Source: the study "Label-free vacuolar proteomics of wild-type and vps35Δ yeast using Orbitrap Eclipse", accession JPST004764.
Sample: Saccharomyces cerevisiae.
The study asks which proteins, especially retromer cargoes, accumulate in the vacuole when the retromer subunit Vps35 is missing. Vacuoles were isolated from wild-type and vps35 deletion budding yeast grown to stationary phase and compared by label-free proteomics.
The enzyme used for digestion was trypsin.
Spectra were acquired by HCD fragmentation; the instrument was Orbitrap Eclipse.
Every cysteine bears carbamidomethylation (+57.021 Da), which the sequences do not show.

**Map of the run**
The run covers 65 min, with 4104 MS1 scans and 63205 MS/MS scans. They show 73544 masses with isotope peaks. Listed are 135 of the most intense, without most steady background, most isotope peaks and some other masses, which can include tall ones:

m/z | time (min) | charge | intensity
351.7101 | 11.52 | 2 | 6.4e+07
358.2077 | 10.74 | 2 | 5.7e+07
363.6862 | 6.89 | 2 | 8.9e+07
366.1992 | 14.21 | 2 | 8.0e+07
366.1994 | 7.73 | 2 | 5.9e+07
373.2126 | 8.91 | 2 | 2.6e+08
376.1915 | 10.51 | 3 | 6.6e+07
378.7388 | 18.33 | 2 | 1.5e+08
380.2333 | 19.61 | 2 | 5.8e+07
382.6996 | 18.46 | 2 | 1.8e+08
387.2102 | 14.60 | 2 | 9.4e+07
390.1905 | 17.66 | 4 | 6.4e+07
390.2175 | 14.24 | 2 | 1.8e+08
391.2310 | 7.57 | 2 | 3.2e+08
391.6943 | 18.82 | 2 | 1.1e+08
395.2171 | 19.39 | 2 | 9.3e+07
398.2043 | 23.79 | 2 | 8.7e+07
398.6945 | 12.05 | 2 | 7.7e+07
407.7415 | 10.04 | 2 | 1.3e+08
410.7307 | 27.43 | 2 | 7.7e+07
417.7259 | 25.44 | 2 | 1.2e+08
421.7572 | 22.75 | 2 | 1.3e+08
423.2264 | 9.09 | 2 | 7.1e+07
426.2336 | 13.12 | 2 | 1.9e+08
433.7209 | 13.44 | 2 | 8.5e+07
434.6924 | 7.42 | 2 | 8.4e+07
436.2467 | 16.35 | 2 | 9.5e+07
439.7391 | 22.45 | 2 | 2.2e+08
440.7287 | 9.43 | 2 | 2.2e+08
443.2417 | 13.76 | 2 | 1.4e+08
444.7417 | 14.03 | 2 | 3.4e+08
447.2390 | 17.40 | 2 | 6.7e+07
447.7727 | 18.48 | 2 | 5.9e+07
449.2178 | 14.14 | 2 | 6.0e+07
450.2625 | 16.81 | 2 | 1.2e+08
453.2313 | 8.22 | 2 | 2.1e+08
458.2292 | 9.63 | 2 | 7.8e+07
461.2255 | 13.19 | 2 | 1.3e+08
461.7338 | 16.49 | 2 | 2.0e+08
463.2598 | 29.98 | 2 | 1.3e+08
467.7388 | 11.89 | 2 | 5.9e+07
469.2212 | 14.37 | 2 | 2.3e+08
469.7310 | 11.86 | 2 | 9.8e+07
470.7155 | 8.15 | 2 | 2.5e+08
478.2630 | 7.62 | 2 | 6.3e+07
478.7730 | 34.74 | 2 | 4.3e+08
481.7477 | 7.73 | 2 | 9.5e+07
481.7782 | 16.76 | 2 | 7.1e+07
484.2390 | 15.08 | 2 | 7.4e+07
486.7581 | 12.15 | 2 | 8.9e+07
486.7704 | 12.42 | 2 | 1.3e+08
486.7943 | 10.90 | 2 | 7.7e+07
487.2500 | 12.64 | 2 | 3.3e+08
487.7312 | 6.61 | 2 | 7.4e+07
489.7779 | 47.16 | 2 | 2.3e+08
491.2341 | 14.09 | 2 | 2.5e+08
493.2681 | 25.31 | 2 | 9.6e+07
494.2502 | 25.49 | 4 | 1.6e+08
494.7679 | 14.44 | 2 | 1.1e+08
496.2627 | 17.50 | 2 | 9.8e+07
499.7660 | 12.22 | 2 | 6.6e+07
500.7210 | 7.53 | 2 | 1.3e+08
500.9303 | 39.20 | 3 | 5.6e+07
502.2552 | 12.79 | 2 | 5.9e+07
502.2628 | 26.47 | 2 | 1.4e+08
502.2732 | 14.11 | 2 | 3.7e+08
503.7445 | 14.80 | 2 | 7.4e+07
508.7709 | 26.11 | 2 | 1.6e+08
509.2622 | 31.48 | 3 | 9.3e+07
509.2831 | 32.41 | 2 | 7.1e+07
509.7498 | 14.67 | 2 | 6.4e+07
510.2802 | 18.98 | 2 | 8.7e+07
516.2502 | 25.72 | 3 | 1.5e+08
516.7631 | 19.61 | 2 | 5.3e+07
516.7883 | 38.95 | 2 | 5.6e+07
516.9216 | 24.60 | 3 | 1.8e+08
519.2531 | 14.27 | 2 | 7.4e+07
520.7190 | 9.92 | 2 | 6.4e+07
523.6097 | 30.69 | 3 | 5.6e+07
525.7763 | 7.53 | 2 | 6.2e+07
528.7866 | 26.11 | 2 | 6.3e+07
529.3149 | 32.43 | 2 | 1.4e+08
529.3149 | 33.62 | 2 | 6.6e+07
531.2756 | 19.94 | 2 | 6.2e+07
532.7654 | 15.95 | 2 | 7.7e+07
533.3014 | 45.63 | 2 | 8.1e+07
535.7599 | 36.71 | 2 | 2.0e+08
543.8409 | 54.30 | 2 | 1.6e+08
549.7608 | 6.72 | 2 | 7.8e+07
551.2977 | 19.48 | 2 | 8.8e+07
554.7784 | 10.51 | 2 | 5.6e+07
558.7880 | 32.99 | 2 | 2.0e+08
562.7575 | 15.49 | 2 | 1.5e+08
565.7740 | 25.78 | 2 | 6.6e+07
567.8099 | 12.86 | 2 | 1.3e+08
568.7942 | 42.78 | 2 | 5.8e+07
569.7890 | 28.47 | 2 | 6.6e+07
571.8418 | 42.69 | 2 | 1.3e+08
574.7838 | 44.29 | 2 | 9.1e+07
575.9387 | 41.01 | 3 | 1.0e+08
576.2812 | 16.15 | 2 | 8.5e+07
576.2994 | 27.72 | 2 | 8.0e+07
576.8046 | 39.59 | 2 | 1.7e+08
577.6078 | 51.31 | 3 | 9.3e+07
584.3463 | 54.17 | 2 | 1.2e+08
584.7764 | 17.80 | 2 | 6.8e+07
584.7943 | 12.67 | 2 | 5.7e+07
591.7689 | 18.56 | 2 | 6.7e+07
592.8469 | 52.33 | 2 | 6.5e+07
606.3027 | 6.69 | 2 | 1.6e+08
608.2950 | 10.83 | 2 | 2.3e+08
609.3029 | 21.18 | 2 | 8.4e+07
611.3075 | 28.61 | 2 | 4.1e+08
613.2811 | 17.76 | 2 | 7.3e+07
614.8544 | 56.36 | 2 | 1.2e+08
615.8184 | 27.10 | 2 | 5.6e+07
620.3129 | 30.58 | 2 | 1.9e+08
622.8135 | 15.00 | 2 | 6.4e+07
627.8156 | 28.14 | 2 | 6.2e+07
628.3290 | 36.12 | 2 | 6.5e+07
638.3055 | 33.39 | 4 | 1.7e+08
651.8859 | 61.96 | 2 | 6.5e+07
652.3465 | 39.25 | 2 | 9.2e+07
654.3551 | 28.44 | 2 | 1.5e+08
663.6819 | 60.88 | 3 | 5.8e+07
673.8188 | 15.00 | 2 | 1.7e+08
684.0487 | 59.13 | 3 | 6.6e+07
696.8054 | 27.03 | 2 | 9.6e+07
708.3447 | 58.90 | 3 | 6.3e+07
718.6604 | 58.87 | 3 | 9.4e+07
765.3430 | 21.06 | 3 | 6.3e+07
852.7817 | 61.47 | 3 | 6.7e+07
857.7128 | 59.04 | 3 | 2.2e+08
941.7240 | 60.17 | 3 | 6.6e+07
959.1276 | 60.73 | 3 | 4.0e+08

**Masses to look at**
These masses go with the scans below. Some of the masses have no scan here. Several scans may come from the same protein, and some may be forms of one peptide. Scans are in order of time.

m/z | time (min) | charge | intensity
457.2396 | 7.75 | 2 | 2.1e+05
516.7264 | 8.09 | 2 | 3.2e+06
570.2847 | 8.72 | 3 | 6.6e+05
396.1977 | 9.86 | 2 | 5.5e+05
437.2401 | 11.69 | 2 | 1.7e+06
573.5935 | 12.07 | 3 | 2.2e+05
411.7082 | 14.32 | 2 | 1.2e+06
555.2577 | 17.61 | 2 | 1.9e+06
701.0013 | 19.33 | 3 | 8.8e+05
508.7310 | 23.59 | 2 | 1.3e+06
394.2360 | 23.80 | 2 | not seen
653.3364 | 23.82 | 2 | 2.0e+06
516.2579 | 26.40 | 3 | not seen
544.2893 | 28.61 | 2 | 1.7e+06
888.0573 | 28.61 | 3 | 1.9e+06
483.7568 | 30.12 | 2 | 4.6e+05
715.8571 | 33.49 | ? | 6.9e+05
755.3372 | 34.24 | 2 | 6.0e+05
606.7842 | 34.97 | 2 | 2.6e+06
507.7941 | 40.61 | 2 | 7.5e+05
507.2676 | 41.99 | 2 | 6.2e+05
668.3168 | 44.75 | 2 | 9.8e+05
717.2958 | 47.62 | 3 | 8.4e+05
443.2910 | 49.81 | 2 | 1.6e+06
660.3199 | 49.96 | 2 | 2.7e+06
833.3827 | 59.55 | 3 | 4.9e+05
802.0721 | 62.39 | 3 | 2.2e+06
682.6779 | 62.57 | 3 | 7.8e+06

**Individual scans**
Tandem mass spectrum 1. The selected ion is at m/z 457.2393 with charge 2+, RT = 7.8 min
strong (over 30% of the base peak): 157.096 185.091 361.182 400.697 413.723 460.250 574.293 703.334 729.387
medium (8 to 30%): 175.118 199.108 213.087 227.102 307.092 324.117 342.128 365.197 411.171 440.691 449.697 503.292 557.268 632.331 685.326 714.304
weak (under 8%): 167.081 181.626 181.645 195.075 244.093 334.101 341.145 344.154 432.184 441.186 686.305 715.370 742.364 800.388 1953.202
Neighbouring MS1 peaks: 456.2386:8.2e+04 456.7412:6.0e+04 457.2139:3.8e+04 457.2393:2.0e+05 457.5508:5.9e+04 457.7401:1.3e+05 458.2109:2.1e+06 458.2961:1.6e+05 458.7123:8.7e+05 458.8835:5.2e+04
Assignments: 157.096 is a2+ | 167.081 is b2-H2O+ | 175.118 is y1+ | 185.091 is b2+ | 365.197 is y6++ | 413.723 is y7++ | 503.292 is y4+ | 632.331 is y5+ | 729.387 is y6+
Potential peptides:
  SPPEQVTR [0.90]

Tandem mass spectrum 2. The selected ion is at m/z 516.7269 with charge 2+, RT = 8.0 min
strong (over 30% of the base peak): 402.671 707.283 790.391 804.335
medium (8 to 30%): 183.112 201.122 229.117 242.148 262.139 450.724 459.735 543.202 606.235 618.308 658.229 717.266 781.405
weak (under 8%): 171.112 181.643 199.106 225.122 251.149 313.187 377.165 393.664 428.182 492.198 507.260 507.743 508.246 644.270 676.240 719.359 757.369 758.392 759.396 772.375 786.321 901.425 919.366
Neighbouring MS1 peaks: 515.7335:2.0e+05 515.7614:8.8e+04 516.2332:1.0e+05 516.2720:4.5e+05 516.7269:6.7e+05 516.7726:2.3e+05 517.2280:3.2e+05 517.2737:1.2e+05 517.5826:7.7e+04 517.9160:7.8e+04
Assignments: 171.112 is internal PT-CO | 199.106 is internal PT | 201.122 is a2+ | 229.117 is b2+ | 262.139 is y2+ | 377.165 is y3+ | 393.664 is y7-H2O++ | 402.671 is y7++ | 543.202 is internal PTNDD | 606.235 is y5+ | 658.229 is internal PTNDDD | 707.283 is y6+ | 786.321 is y7-H2O+ | 804.335 is y7+ | 919.366 is y8+
Potential peptides:
  LDPTNDDDK [0.99]

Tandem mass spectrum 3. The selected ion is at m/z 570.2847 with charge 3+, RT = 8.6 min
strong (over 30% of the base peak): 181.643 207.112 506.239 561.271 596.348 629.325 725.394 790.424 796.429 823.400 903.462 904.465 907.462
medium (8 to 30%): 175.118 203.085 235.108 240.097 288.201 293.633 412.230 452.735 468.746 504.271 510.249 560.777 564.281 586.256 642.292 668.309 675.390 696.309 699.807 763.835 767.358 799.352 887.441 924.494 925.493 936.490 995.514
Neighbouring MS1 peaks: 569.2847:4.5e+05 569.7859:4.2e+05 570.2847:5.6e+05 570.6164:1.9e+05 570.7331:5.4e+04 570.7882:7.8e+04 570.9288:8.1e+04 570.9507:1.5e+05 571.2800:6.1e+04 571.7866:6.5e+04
Assignments: 240.097 is b2-NH3+ | 412.230 is y3+ | 564.281 is parent-H2O+++ | 586.256 is b5+ | 596.348 is y5+ | 696.309 is b6-H2O+ | 725.394 is y6+ | 796.429 is y7+ | 907.462 is y8-NH3+ | 924.494 is y8+ | 925.493 is y8+ isotope | 995.514 is y9+
Potential peptides:
  QQTNNQAQAEALHQK [0.95]

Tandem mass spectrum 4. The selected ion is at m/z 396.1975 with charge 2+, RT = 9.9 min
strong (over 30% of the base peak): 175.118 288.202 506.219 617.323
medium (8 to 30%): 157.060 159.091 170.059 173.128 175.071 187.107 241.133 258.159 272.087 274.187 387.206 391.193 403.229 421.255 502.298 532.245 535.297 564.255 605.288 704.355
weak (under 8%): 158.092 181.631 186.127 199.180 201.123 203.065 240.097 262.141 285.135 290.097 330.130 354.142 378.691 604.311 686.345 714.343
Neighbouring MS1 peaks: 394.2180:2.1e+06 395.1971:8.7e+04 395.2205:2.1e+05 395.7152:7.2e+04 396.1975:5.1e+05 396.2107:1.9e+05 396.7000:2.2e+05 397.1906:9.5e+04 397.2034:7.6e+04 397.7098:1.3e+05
Assignments: 157.060 is b2-H2O+ | 158.092 is y1-NH3+ | 175.071 is b2+ | 175.118 is y1+ | 203.065 is internal SD | 272.087 is b3-H2O+ | 288.202 is y2+ | 290.097 is b3+ | 330.130 is internal DVD | 403.229 is y3+ | 502.298 is y4+ | 617.323 is y5+ | 686.345 is y6-H2O+ | 704.355 is y6+
Potential peptides:
  SSDVDLR [0.99]

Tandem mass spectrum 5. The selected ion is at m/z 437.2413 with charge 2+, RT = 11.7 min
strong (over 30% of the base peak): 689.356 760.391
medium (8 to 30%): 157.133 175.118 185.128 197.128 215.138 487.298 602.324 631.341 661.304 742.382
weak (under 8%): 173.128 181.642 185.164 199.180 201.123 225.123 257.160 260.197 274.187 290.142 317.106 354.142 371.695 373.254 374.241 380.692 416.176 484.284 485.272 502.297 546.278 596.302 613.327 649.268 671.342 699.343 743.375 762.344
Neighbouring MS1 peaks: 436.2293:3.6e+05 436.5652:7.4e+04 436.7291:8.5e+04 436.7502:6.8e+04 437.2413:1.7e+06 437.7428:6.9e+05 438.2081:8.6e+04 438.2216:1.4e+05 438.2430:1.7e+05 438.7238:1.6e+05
Assignments: 157.133 is a2+ | 175.118 is y1+ | 185.128 is b2+ | 257.160 is y2-NH3+ | 274.187 is y2+ | 317.106 is internal SDN | 371.695 is y7-H2O++ | 373.254 is y3+ | 416.176 is internal SDNV | 487.298 is y4+ | 602.324 is y5+ | 671.342 is y6-H2O+ | 689.356 is y6+ | 742.382 is y7-H2O+ | 760.391 is y7+
Potential peptides:
  LASDNVVR [0.99]

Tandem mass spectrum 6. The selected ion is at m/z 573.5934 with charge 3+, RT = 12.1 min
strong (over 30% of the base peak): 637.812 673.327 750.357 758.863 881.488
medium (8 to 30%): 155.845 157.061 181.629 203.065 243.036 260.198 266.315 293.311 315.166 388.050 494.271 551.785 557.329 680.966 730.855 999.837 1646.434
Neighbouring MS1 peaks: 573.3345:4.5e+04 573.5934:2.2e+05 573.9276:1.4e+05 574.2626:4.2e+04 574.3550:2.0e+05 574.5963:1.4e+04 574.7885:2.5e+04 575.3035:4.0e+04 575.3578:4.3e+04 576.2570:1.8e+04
Assignments: 203.065 is b2+ | 494.271 is y8++ | 551.785 is y9++ | 637.812 is y11++ | 673.327 is y12++ | 750.357 is y14-NH3++ | 758.863 is y14++
Potential peptides:
  SDGNAGDDNLREVNSR [0.90]

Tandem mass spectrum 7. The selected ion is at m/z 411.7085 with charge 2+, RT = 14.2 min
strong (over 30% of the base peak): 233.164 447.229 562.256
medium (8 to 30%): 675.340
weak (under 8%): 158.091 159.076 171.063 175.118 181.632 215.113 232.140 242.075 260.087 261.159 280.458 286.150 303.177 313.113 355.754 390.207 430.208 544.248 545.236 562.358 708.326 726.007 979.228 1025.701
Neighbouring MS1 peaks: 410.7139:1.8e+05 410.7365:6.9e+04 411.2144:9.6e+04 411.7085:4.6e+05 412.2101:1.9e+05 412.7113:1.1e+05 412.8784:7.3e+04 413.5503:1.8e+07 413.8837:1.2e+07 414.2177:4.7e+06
Assignments: 158.091 is y1-NH3+ | 159.076 is internal SA | 175.118 is y1+ | 215.113 is y2-NH3+ | 232.140 is y2+ | 233.164 is a2+ | 242.075 is internal DGS-H2O | 260.087 is internal DGS | 261.159 is b2+ | 286.150 is y3-NH3+ | 303.177 is y3+ | 390.207 is y4+ | 430.208 is y5-NH3+ | 447.229 is y5+ | 544.248 is y6-H2O+ | 545.236 is y6-NH3+ | 562.256 is y6+ | 675.340 is y7+
Potential peptides:
  FLDGSAGR [0.99]

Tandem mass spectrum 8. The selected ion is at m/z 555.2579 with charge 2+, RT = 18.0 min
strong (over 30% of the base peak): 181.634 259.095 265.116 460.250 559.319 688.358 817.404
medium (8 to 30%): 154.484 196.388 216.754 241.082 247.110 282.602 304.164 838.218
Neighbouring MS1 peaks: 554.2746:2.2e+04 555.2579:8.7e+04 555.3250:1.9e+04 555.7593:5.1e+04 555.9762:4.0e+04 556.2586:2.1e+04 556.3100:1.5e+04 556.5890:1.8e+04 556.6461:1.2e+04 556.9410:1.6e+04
Assignments: 265.116 is a2+ | 304.164 is y2+ | 460.250 is y4+ | 559.319 is y5+ | 688.358 is y6+ | 817.404 is y7+
Potential peptides:
  EYEEVGVER [0.99]

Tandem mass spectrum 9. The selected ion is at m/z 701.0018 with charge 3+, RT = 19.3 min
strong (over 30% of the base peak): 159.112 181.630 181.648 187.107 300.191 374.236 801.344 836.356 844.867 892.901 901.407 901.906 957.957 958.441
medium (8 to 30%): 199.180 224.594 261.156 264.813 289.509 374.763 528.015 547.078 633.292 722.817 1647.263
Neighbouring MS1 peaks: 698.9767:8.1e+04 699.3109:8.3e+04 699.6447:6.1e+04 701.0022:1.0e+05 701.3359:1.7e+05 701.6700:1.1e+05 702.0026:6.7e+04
Assignments: 159.112 is a2+ | 187.107 is b2+ | 261.156 is y2+ | 300.191 is b3+ | 374.236 is y3+ | 801.344 is y14++ | 836.356 is y15-NH3++ | 844.867 is y15++ | 892.901 is y16-NH3++ | 901.407 is y16++ | 901.906 is y16++ isotope | 957.957 is y17++
Potential peptides:
  SVIISGTHSDNDHSYNINK [0.90]

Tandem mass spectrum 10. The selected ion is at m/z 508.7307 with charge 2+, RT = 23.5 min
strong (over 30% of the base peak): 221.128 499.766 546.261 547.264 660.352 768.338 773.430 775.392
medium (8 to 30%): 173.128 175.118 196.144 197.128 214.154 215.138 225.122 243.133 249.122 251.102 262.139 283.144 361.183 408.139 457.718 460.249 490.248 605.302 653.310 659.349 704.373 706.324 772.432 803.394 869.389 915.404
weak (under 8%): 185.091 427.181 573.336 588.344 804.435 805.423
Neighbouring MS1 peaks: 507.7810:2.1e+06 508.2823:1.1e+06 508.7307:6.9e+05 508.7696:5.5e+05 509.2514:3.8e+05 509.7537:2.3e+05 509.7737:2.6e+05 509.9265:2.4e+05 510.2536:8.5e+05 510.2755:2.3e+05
Assignments: 221.128 is a2+ | 249.122 is b2+ | 262.139 is y2+ | 408.139 is internal DYE | 490.248 is y4+ | 653.310 is y5+ | 768.338 is y6+ | 915.404 is y7+
Potential peptides:
  TFDYEVDK [0.99]

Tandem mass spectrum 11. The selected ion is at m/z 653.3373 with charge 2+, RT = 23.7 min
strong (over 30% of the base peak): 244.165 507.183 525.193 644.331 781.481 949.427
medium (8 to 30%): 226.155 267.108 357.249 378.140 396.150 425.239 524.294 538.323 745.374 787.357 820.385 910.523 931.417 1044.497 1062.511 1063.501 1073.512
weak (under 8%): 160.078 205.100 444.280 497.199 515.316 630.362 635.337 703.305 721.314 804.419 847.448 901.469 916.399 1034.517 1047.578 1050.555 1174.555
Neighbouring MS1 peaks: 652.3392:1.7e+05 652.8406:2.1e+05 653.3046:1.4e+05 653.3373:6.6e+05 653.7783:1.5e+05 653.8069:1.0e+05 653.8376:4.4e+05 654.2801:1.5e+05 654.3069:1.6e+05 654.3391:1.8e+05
Assignments: none
Potential peptides: unidentified

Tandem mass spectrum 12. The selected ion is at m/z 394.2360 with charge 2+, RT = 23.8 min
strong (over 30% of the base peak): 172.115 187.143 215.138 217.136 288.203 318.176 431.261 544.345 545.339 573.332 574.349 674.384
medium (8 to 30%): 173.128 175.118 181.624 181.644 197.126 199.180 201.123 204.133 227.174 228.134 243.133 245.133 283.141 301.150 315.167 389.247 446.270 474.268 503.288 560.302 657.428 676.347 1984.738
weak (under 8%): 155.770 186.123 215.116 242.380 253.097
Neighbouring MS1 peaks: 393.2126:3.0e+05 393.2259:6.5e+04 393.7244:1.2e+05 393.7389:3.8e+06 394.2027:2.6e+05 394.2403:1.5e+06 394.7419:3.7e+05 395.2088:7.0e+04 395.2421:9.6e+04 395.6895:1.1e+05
Assignments: 175.118 is y1+ | 187.143 is a2+ | 197.126 is b2-H2O+ | 215.138 is b2+ | 288.203 is y2+ | 474.268 is y4+ | 573.332 is y5+ | 674.384 is y6+
Potential peptides:
  ITVADIR [0.98]

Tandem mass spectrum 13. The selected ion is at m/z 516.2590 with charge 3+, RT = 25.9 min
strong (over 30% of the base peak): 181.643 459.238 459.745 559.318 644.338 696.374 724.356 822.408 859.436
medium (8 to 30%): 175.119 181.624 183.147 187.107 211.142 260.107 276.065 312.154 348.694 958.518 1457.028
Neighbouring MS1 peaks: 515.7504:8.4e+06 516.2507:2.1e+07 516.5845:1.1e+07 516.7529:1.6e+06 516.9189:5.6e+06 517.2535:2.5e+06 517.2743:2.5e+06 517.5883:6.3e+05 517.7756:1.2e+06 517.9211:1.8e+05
Assignments: 175.119 is y1+ | 187.107 is internal SV | 260.107 is b2+ | 276.065 is internal CD | 348.694 is y6++ | 559.318 is y5+ | 644.338 is y11++ | 696.374 is y6+ | 724.356 is y12++ | 859.436 is y7+ | 958.518 is y8+
Potential peptides:
  VCDTLVYHPSVTR [0.99]

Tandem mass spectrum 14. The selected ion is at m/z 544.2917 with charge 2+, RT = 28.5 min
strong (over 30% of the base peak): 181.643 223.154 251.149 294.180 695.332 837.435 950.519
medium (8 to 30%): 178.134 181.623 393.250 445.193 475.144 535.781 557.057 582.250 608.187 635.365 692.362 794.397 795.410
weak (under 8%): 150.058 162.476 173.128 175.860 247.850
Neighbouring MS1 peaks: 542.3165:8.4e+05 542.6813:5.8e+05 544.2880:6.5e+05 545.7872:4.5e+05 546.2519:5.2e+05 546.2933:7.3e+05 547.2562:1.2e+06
Assignments: 223.154 is a2+ | 251.149 is b2+ | 294.180 is y2+ | 393.250 is y3+ | 445.193 is internal ISDE | 535.781 is parent-NH3++ | 582.250 is b5+ | 635.365 is y5+ | 695.332 is b6+ | 794.397 is b7+ | 837.435 is y7+ | 950.519 is y8+
Potential peptides:
  HISDELVFK [0.99]

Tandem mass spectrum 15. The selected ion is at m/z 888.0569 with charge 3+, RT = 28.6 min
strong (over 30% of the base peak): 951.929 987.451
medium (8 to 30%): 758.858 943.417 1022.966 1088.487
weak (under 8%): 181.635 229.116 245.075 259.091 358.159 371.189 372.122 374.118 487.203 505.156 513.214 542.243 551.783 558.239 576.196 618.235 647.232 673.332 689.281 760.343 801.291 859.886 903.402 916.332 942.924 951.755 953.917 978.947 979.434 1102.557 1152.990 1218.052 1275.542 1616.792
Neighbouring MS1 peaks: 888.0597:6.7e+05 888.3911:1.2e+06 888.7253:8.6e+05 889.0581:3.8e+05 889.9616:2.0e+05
Compared with scan 6, this peptide measures about 943.39 Da heavier. Shared peaks include that scan's y9++, y12++ and y14++.
Assignments: 229.116 is b2+ | 245.075 is internal DE | 259.091 is internal EE | 358.159 is b3+ | 374.118 is internal DEE | 487.203 is b4+ | 505.156 is internal DEEM | 551.783 is y9++ | 673.332 is y12++ | 689.281 is b6+ | 758.858 is y14++ | 859.886 is y16++ | 903.402 is y17++ | 942.924 is y18-H2O++ | 943.417 is y18-NH3++ | 951.929 is y18++ | 987.451 is y19++ | 1022.966 is y20++ | 1088.487 is y21++ | 1102.557 is y9+
Potential peptides:
  IDEEMAAPSSDGNAGDDNLREVNSR [0.90]

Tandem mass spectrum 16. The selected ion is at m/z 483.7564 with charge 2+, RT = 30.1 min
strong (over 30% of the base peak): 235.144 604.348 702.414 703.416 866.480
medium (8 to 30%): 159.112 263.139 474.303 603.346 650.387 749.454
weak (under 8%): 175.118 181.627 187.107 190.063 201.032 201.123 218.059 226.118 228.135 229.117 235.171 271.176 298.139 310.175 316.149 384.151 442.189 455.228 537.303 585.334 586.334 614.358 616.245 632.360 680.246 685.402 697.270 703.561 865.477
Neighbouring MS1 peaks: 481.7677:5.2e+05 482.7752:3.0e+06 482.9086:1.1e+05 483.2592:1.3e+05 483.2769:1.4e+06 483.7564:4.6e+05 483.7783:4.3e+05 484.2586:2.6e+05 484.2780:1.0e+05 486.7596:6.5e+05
Assignments: 190.063 is a2+ | 218.059 is b2+ | 310.175 is y2+ | 537.303 is y4+ | 650.387 is y5+ | 749.454 is y6+
Potential peptides:
  GCVLNLYK [0.90]
Likely interfering peptide: VYVESVLR/2 at m/z 482.78, with 175.118 is y1+ | 263.139 is b2+ | 474.303 is y4+ | 603.346 is y5+ | 702.414 is y6+ | 865.477 is y7+

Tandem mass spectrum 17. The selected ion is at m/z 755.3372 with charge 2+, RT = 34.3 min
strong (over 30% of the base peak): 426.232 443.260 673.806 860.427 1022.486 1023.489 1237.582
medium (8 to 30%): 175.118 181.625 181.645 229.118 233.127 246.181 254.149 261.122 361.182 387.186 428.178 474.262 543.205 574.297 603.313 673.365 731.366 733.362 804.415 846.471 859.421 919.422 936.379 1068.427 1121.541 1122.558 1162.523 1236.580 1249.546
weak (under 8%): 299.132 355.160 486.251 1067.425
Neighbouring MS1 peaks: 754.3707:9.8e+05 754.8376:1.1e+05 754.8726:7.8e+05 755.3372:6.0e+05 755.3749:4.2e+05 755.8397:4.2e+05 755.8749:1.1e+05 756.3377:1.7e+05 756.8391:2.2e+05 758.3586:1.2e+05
Assignments: none
Potential peptides: unidentified
Seems to contain ions of: GTIDVYQQEIGER/2 at m/z 754.37, with 175.118 is y1+ | 361.182 is y3+ | 387.186 is b4+ | 603.313 is y5+ | 731.366 is y6+ | 859.421 is y7+ | 1022.486 is y8+ | 1236.580 is y10+

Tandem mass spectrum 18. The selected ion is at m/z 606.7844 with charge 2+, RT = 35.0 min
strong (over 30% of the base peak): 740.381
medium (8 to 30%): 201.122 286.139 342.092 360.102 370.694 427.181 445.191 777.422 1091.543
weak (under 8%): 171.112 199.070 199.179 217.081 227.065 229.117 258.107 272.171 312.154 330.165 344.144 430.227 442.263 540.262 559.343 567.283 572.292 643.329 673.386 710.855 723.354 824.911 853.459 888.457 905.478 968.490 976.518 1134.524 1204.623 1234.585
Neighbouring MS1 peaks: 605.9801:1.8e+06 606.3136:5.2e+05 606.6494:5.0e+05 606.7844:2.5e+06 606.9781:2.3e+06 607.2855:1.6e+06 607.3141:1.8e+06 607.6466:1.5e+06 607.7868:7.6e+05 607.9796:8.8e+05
Assignments: 201.122 is internal DI-CO | 217.081 is a2+ | 227.065 is b2-H2O+ | 229.117 is internal DI | 272.171 is y2+ | 342.092 is b3-H2O+ | 344.144 is internal DDI | 360.102 is b3+ | 370.694 is y6++ | 572.292 is y4+ | 643.329 is y5+ | 723.354 is y6-NH3+ | 740.381 is y6+ | 853.459 is y7+ | 968.490 is y8+
Potential peptides:
  EDDIPANWPR [0.99]
Likely interfering peptide: AVDIDTIDAQPLHEGPK/3 at m/z 606.98, with 171.112 is b2+ | 286.139 is b3+ | 430.227 is y4+ | 567.283 is y5+ | 777.422 is y7+ | 905.478 is y8+ | 976.518 is y9+ | 1091.543 is y10+ | 1204.623 is y11+

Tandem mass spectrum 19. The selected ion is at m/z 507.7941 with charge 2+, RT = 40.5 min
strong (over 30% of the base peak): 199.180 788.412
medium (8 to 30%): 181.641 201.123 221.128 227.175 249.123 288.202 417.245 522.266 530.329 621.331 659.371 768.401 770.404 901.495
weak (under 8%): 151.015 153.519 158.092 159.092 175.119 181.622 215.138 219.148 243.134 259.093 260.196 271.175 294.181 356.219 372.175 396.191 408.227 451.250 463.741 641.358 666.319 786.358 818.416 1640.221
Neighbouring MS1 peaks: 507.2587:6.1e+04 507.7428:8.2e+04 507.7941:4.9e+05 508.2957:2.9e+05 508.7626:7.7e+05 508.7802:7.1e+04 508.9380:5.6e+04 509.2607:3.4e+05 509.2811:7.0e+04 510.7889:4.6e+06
Assignments: 158.092 is y1-NH3+ | 175.119 is y1+ | 199.180 is a2+ | 215.138 is internal LE-CO | 227.175 is b2+ | 243.134 is internal LE | 259.093 is internal EE | 271.175 is y2-NH3+ | 288.202 is y2+ | 356.219 is b3+ | 372.175 is internal LEE | 417.245 is y3+ | 451.250 is y7++ | 530.329 is y4+ | 641.358 is y5-H2O+ | 659.371 is y5+ | 770.404 is y6-H2O+ | 788.412 is y6+ | 901.495 is y7+
Potential peptides:
  LLEEIELR [0.99]

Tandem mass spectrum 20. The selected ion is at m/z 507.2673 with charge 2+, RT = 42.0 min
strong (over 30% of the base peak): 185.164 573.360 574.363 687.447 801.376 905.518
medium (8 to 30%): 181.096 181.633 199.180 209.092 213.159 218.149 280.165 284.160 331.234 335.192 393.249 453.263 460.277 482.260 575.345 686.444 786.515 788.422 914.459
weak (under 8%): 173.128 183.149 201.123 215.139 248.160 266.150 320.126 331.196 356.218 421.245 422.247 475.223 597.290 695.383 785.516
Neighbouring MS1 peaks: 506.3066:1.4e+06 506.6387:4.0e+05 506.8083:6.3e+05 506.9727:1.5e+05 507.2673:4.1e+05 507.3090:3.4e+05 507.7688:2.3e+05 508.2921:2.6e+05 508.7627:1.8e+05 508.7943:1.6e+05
Assignments: 185.164 is a2+ | 213.159 is b2+ | 248.160 is y2+ | 320.126 is internal GFD | 335.192 is y3+ | 482.260 is y4+ | 597.290 is y5+ | 801.376 is y7+ | 914.459 is y8+
Potential peptides:
  VIGFDFSTK [0.99]
Likely interfering peptide: EPVILEIAK/2 at m/z 506.31, with 218.149 is y2+ | 331.234 is y3+ | 460.277 is y4+ | 573.360 is y5+ | 686.444 is y6+ | 785.516 is y7+

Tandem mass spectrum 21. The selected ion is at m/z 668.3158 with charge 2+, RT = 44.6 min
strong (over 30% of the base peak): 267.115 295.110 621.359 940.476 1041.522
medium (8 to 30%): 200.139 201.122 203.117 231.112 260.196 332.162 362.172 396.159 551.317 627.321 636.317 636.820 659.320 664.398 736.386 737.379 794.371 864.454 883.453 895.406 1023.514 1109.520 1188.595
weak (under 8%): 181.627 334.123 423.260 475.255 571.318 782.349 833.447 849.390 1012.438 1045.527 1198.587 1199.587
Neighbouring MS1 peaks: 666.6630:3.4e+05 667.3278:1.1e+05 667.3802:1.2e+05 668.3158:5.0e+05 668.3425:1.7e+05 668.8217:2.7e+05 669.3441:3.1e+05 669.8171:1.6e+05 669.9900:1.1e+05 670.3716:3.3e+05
Assignments: 231.112 is b2-CH4SO+ | 260.196 is y2+ | 267.115 is a2+ | 295.110 is b2+ | 332.162 is b3-CH4SO+ | 362.172 is internal PTY | 396.159 is b3+ | 423.260 is y3+ | 475.255 is internal PTYI | 621.359 is y5+ | 636.317 is parent-CH4SO++ | 636.820 is parent-CH4SO++ isotope | 736.386 is y6+ | 883.453 is y7+ | 940.476 is y8+ | 1012.438 is b9-CH4SO+ | 1023.514 is y9-H2O+ | 1041.522 is y9+ | 1188.595 is y10+
Potential peptides:
  M(+15.99)FTGFDPTYIK [0.99]

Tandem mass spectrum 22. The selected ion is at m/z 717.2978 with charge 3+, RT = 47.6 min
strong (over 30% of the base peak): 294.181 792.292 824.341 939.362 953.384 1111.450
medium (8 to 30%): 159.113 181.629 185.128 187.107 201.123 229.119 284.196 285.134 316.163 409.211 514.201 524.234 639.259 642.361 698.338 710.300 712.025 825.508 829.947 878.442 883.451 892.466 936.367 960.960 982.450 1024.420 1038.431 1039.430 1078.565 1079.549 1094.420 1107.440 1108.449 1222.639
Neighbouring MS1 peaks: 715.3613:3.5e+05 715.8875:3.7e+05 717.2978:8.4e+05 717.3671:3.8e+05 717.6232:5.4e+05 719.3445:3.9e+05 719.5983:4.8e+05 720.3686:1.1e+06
Assignments: none
Potential peptides: unassigned

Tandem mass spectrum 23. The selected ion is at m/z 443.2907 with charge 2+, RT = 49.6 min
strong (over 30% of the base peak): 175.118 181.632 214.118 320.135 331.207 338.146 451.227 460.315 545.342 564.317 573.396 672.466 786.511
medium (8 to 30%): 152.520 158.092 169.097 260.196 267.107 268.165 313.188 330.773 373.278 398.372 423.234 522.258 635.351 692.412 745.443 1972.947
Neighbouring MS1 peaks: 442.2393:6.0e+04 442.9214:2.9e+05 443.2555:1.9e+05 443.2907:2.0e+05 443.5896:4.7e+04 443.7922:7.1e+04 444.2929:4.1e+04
Assignments: 214.118 is b2+ | 260.196 is y2+ | 313.188 is b3+ | 373.278 is y3+ | 460.315 is y4+ | 573.396 is y5+ | 672.466 is y6+ | 786.511 is y7+
Potential peptides:
  VNVLSLLK [0.99]

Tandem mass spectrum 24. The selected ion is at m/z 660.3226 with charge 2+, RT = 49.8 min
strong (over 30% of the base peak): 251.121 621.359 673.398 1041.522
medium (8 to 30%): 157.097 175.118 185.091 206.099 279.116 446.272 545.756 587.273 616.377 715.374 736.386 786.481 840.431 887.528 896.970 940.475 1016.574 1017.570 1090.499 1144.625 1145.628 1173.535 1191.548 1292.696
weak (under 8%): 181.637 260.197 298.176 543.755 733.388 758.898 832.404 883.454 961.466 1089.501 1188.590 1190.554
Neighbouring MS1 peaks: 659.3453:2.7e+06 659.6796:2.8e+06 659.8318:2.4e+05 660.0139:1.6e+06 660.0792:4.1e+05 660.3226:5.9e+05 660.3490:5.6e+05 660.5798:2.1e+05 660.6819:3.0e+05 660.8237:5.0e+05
Relative to scan 21, the neutral mass is about 15.99 Da lighter. Shared peaks include that scan's y2+, y5+, y6+, y7+, y8+, y9+ and y10+. Moved by the same mass: scan 21's b2+ to 279.116.
Assignments: 251.121 is a2+ | 260.197 is y2+ | 279.116 is b2+ | 621.359 is y5+ | 736.386 is y6+ | 883.454 is y7+ | 940.475 is y8+ | 1041.522 is y9+ | 1173.535 is b10+ | 1188.590 is y10+
Potential peptides:
  MFTGFDPTYIK [0.90]
Likely interfering peptide: SPIYSHFQETLGGLATVR/3 at m/z 659.34, with 175.118 is y1+ | 185.091 is b2+ | 298.176 is b3+ | 446.272 is y4+ | 616.377 is y6+ | 673.398 is y7+ | 786.481 is y8+ | 887.528 is y9+ | 1016.574 is y10+ | 1089.501 is b9+ | 1144.625 is y11+

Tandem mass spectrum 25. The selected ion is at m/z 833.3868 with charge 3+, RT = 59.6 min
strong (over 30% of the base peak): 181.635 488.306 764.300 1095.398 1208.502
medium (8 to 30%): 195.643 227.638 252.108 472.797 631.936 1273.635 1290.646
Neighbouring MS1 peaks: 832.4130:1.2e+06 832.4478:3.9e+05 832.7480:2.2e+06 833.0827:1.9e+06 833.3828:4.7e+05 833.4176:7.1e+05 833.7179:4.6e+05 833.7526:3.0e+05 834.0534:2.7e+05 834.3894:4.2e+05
Assignments: 252.108 is b2+ | 488.306 is y4+ | 764.300 is b6+ | 1095.398 is b9+ | 1273.635 is y11-NH3+
Potential peptides:
  NHYSDFTDDLCNNSTLLDIIK [0.90]

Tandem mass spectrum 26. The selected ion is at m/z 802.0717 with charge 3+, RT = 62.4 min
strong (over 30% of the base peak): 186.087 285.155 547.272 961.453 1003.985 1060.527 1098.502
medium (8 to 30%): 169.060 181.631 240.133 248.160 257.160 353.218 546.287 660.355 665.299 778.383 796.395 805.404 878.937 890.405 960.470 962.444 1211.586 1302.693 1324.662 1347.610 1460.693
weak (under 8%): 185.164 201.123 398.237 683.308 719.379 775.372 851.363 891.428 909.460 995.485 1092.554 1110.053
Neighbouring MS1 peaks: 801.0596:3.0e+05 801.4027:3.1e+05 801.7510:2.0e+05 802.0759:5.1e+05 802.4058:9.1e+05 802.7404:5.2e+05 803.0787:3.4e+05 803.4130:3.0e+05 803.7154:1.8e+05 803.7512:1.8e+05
Assignments: 169.060 is b2-NH3+ | 186.087 is b2+ | 201.123 is internal IS | 248.160 is y2+ | 257.160 is a3+ | 285.155 is b3+ | 398.237 is b4+ | 547.272 is y5+ | 660.355 is y6+ | 719.379 is y13++ | 796.395 is parent-NH3+++ | 805.404 is y15++ | 878.937 is y16++ | 890.405 is y8+ | 960.470 is y17++ | 1003.985 is y18++ | 1060.527 is y19++ | 1098.502 is y10+ | 1110.053 is y20++ | 1211.586 is y11+ | 1324.662 is y12+
Potential peptides:
  ANVISYFGDLLIHADDLPSDTK [0.99]

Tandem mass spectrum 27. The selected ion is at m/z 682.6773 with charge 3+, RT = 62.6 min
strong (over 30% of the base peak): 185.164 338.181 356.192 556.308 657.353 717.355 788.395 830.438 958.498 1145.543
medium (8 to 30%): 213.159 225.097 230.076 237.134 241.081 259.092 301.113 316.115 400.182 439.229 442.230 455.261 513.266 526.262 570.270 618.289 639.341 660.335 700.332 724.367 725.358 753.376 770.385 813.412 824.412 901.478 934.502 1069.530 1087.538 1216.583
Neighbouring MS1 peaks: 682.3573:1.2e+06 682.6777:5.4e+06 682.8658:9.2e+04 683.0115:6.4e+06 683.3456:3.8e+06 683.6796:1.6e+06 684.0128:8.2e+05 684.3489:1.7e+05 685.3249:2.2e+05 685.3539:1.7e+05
Assignments: none
Potential peptides: no confident match

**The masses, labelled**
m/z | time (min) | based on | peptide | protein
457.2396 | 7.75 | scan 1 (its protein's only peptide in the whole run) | SPPEQVTR | APL1 (rests on one peptide)
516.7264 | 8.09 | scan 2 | LDPTNDDDK | CAM1
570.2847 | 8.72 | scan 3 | QQTNNQAQAEALHQK | BEM2
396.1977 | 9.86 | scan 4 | SSDVDLR | ARP4
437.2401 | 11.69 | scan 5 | LASDNVVR | PEX11
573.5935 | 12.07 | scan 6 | SDGNAGDDNLREVNSR | YPQ1
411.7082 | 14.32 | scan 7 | FLDGSAGR | PEX11
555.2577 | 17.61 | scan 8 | EYEEVGVER | ARP4
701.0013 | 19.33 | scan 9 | SVIISGTHSDNDHSYNINK | BEM2
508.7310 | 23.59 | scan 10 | TFDYEVDK | ARP4
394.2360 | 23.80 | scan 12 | ITVADIR | RRP8
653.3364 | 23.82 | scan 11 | unassigned | -
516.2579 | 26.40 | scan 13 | VCDTLVYHPSVTR | PEX11
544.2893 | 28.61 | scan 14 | HISDELVFK | BEM2
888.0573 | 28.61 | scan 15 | IDEEMAAPSSDGNAGDDNLREVNSR | YPQ1
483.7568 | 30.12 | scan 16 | GCVLNLYK | BEM2
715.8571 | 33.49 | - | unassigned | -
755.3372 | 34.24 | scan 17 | unassigned | -
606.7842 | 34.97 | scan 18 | EDDIPANWPR | ARP4
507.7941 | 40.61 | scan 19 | LLEEIELR | BEM2
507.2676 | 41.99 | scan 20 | VIGFDFSTK | ALG13
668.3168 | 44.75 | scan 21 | M(+15.99)FTGFDPTYIK | ALG12
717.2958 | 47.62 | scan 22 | unassigned | -
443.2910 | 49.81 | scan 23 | VNVLSLLK | ALG12
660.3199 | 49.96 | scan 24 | MFTGFDPTYIK | ALG12
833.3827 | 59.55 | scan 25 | NHYSDFTDDLCNNSTLLDIIK | BEM2
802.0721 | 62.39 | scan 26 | ANVISYFGDLLIHADDLPSDTK | BEM2
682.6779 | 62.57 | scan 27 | unassigned | -

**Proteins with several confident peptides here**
- Scans 3, 9, 14, 16, 19, 25 and 26: 7 peptides of GTPase-activating protein BEM2/IPL2 (BEM2, P39960). These scans cover residues 328-335, 366-380, 762-783, 995-1003, 1249-1269, 1768-1786 and 1987-1994 of its 2167 residues.
- Scans 4, 8, 10 and 18: 4 peptides of Actin-related protein 4 (ARP4, P80428). These scans cover residues 220-227, 297-306, 395-401 and 474-482 of its 489 residues.
- Scans 5, 7 and 13: 3 peptides of Peroxisomal membrane protein PMP27 (PEX11, Q12462). These scans cover residues 2-14, 18-25 and 82-89 of its 236 residues.
- Scans 6 and 15: 2 peptides of Vacuolar lysine transporter YPQ1 (YPQ1, Q12010). These scans cover residues 138-162 of its 308 residues.
- Scans 21, 23 and 24: 2 peptides of Dol-P-Man:Man(7)GlcNAc(2)-PP-Dol alpha-1,6-mannosyltransferase (ALG12, P53730). These scans cover residues 487-497 and 505-512 of its 551 residues.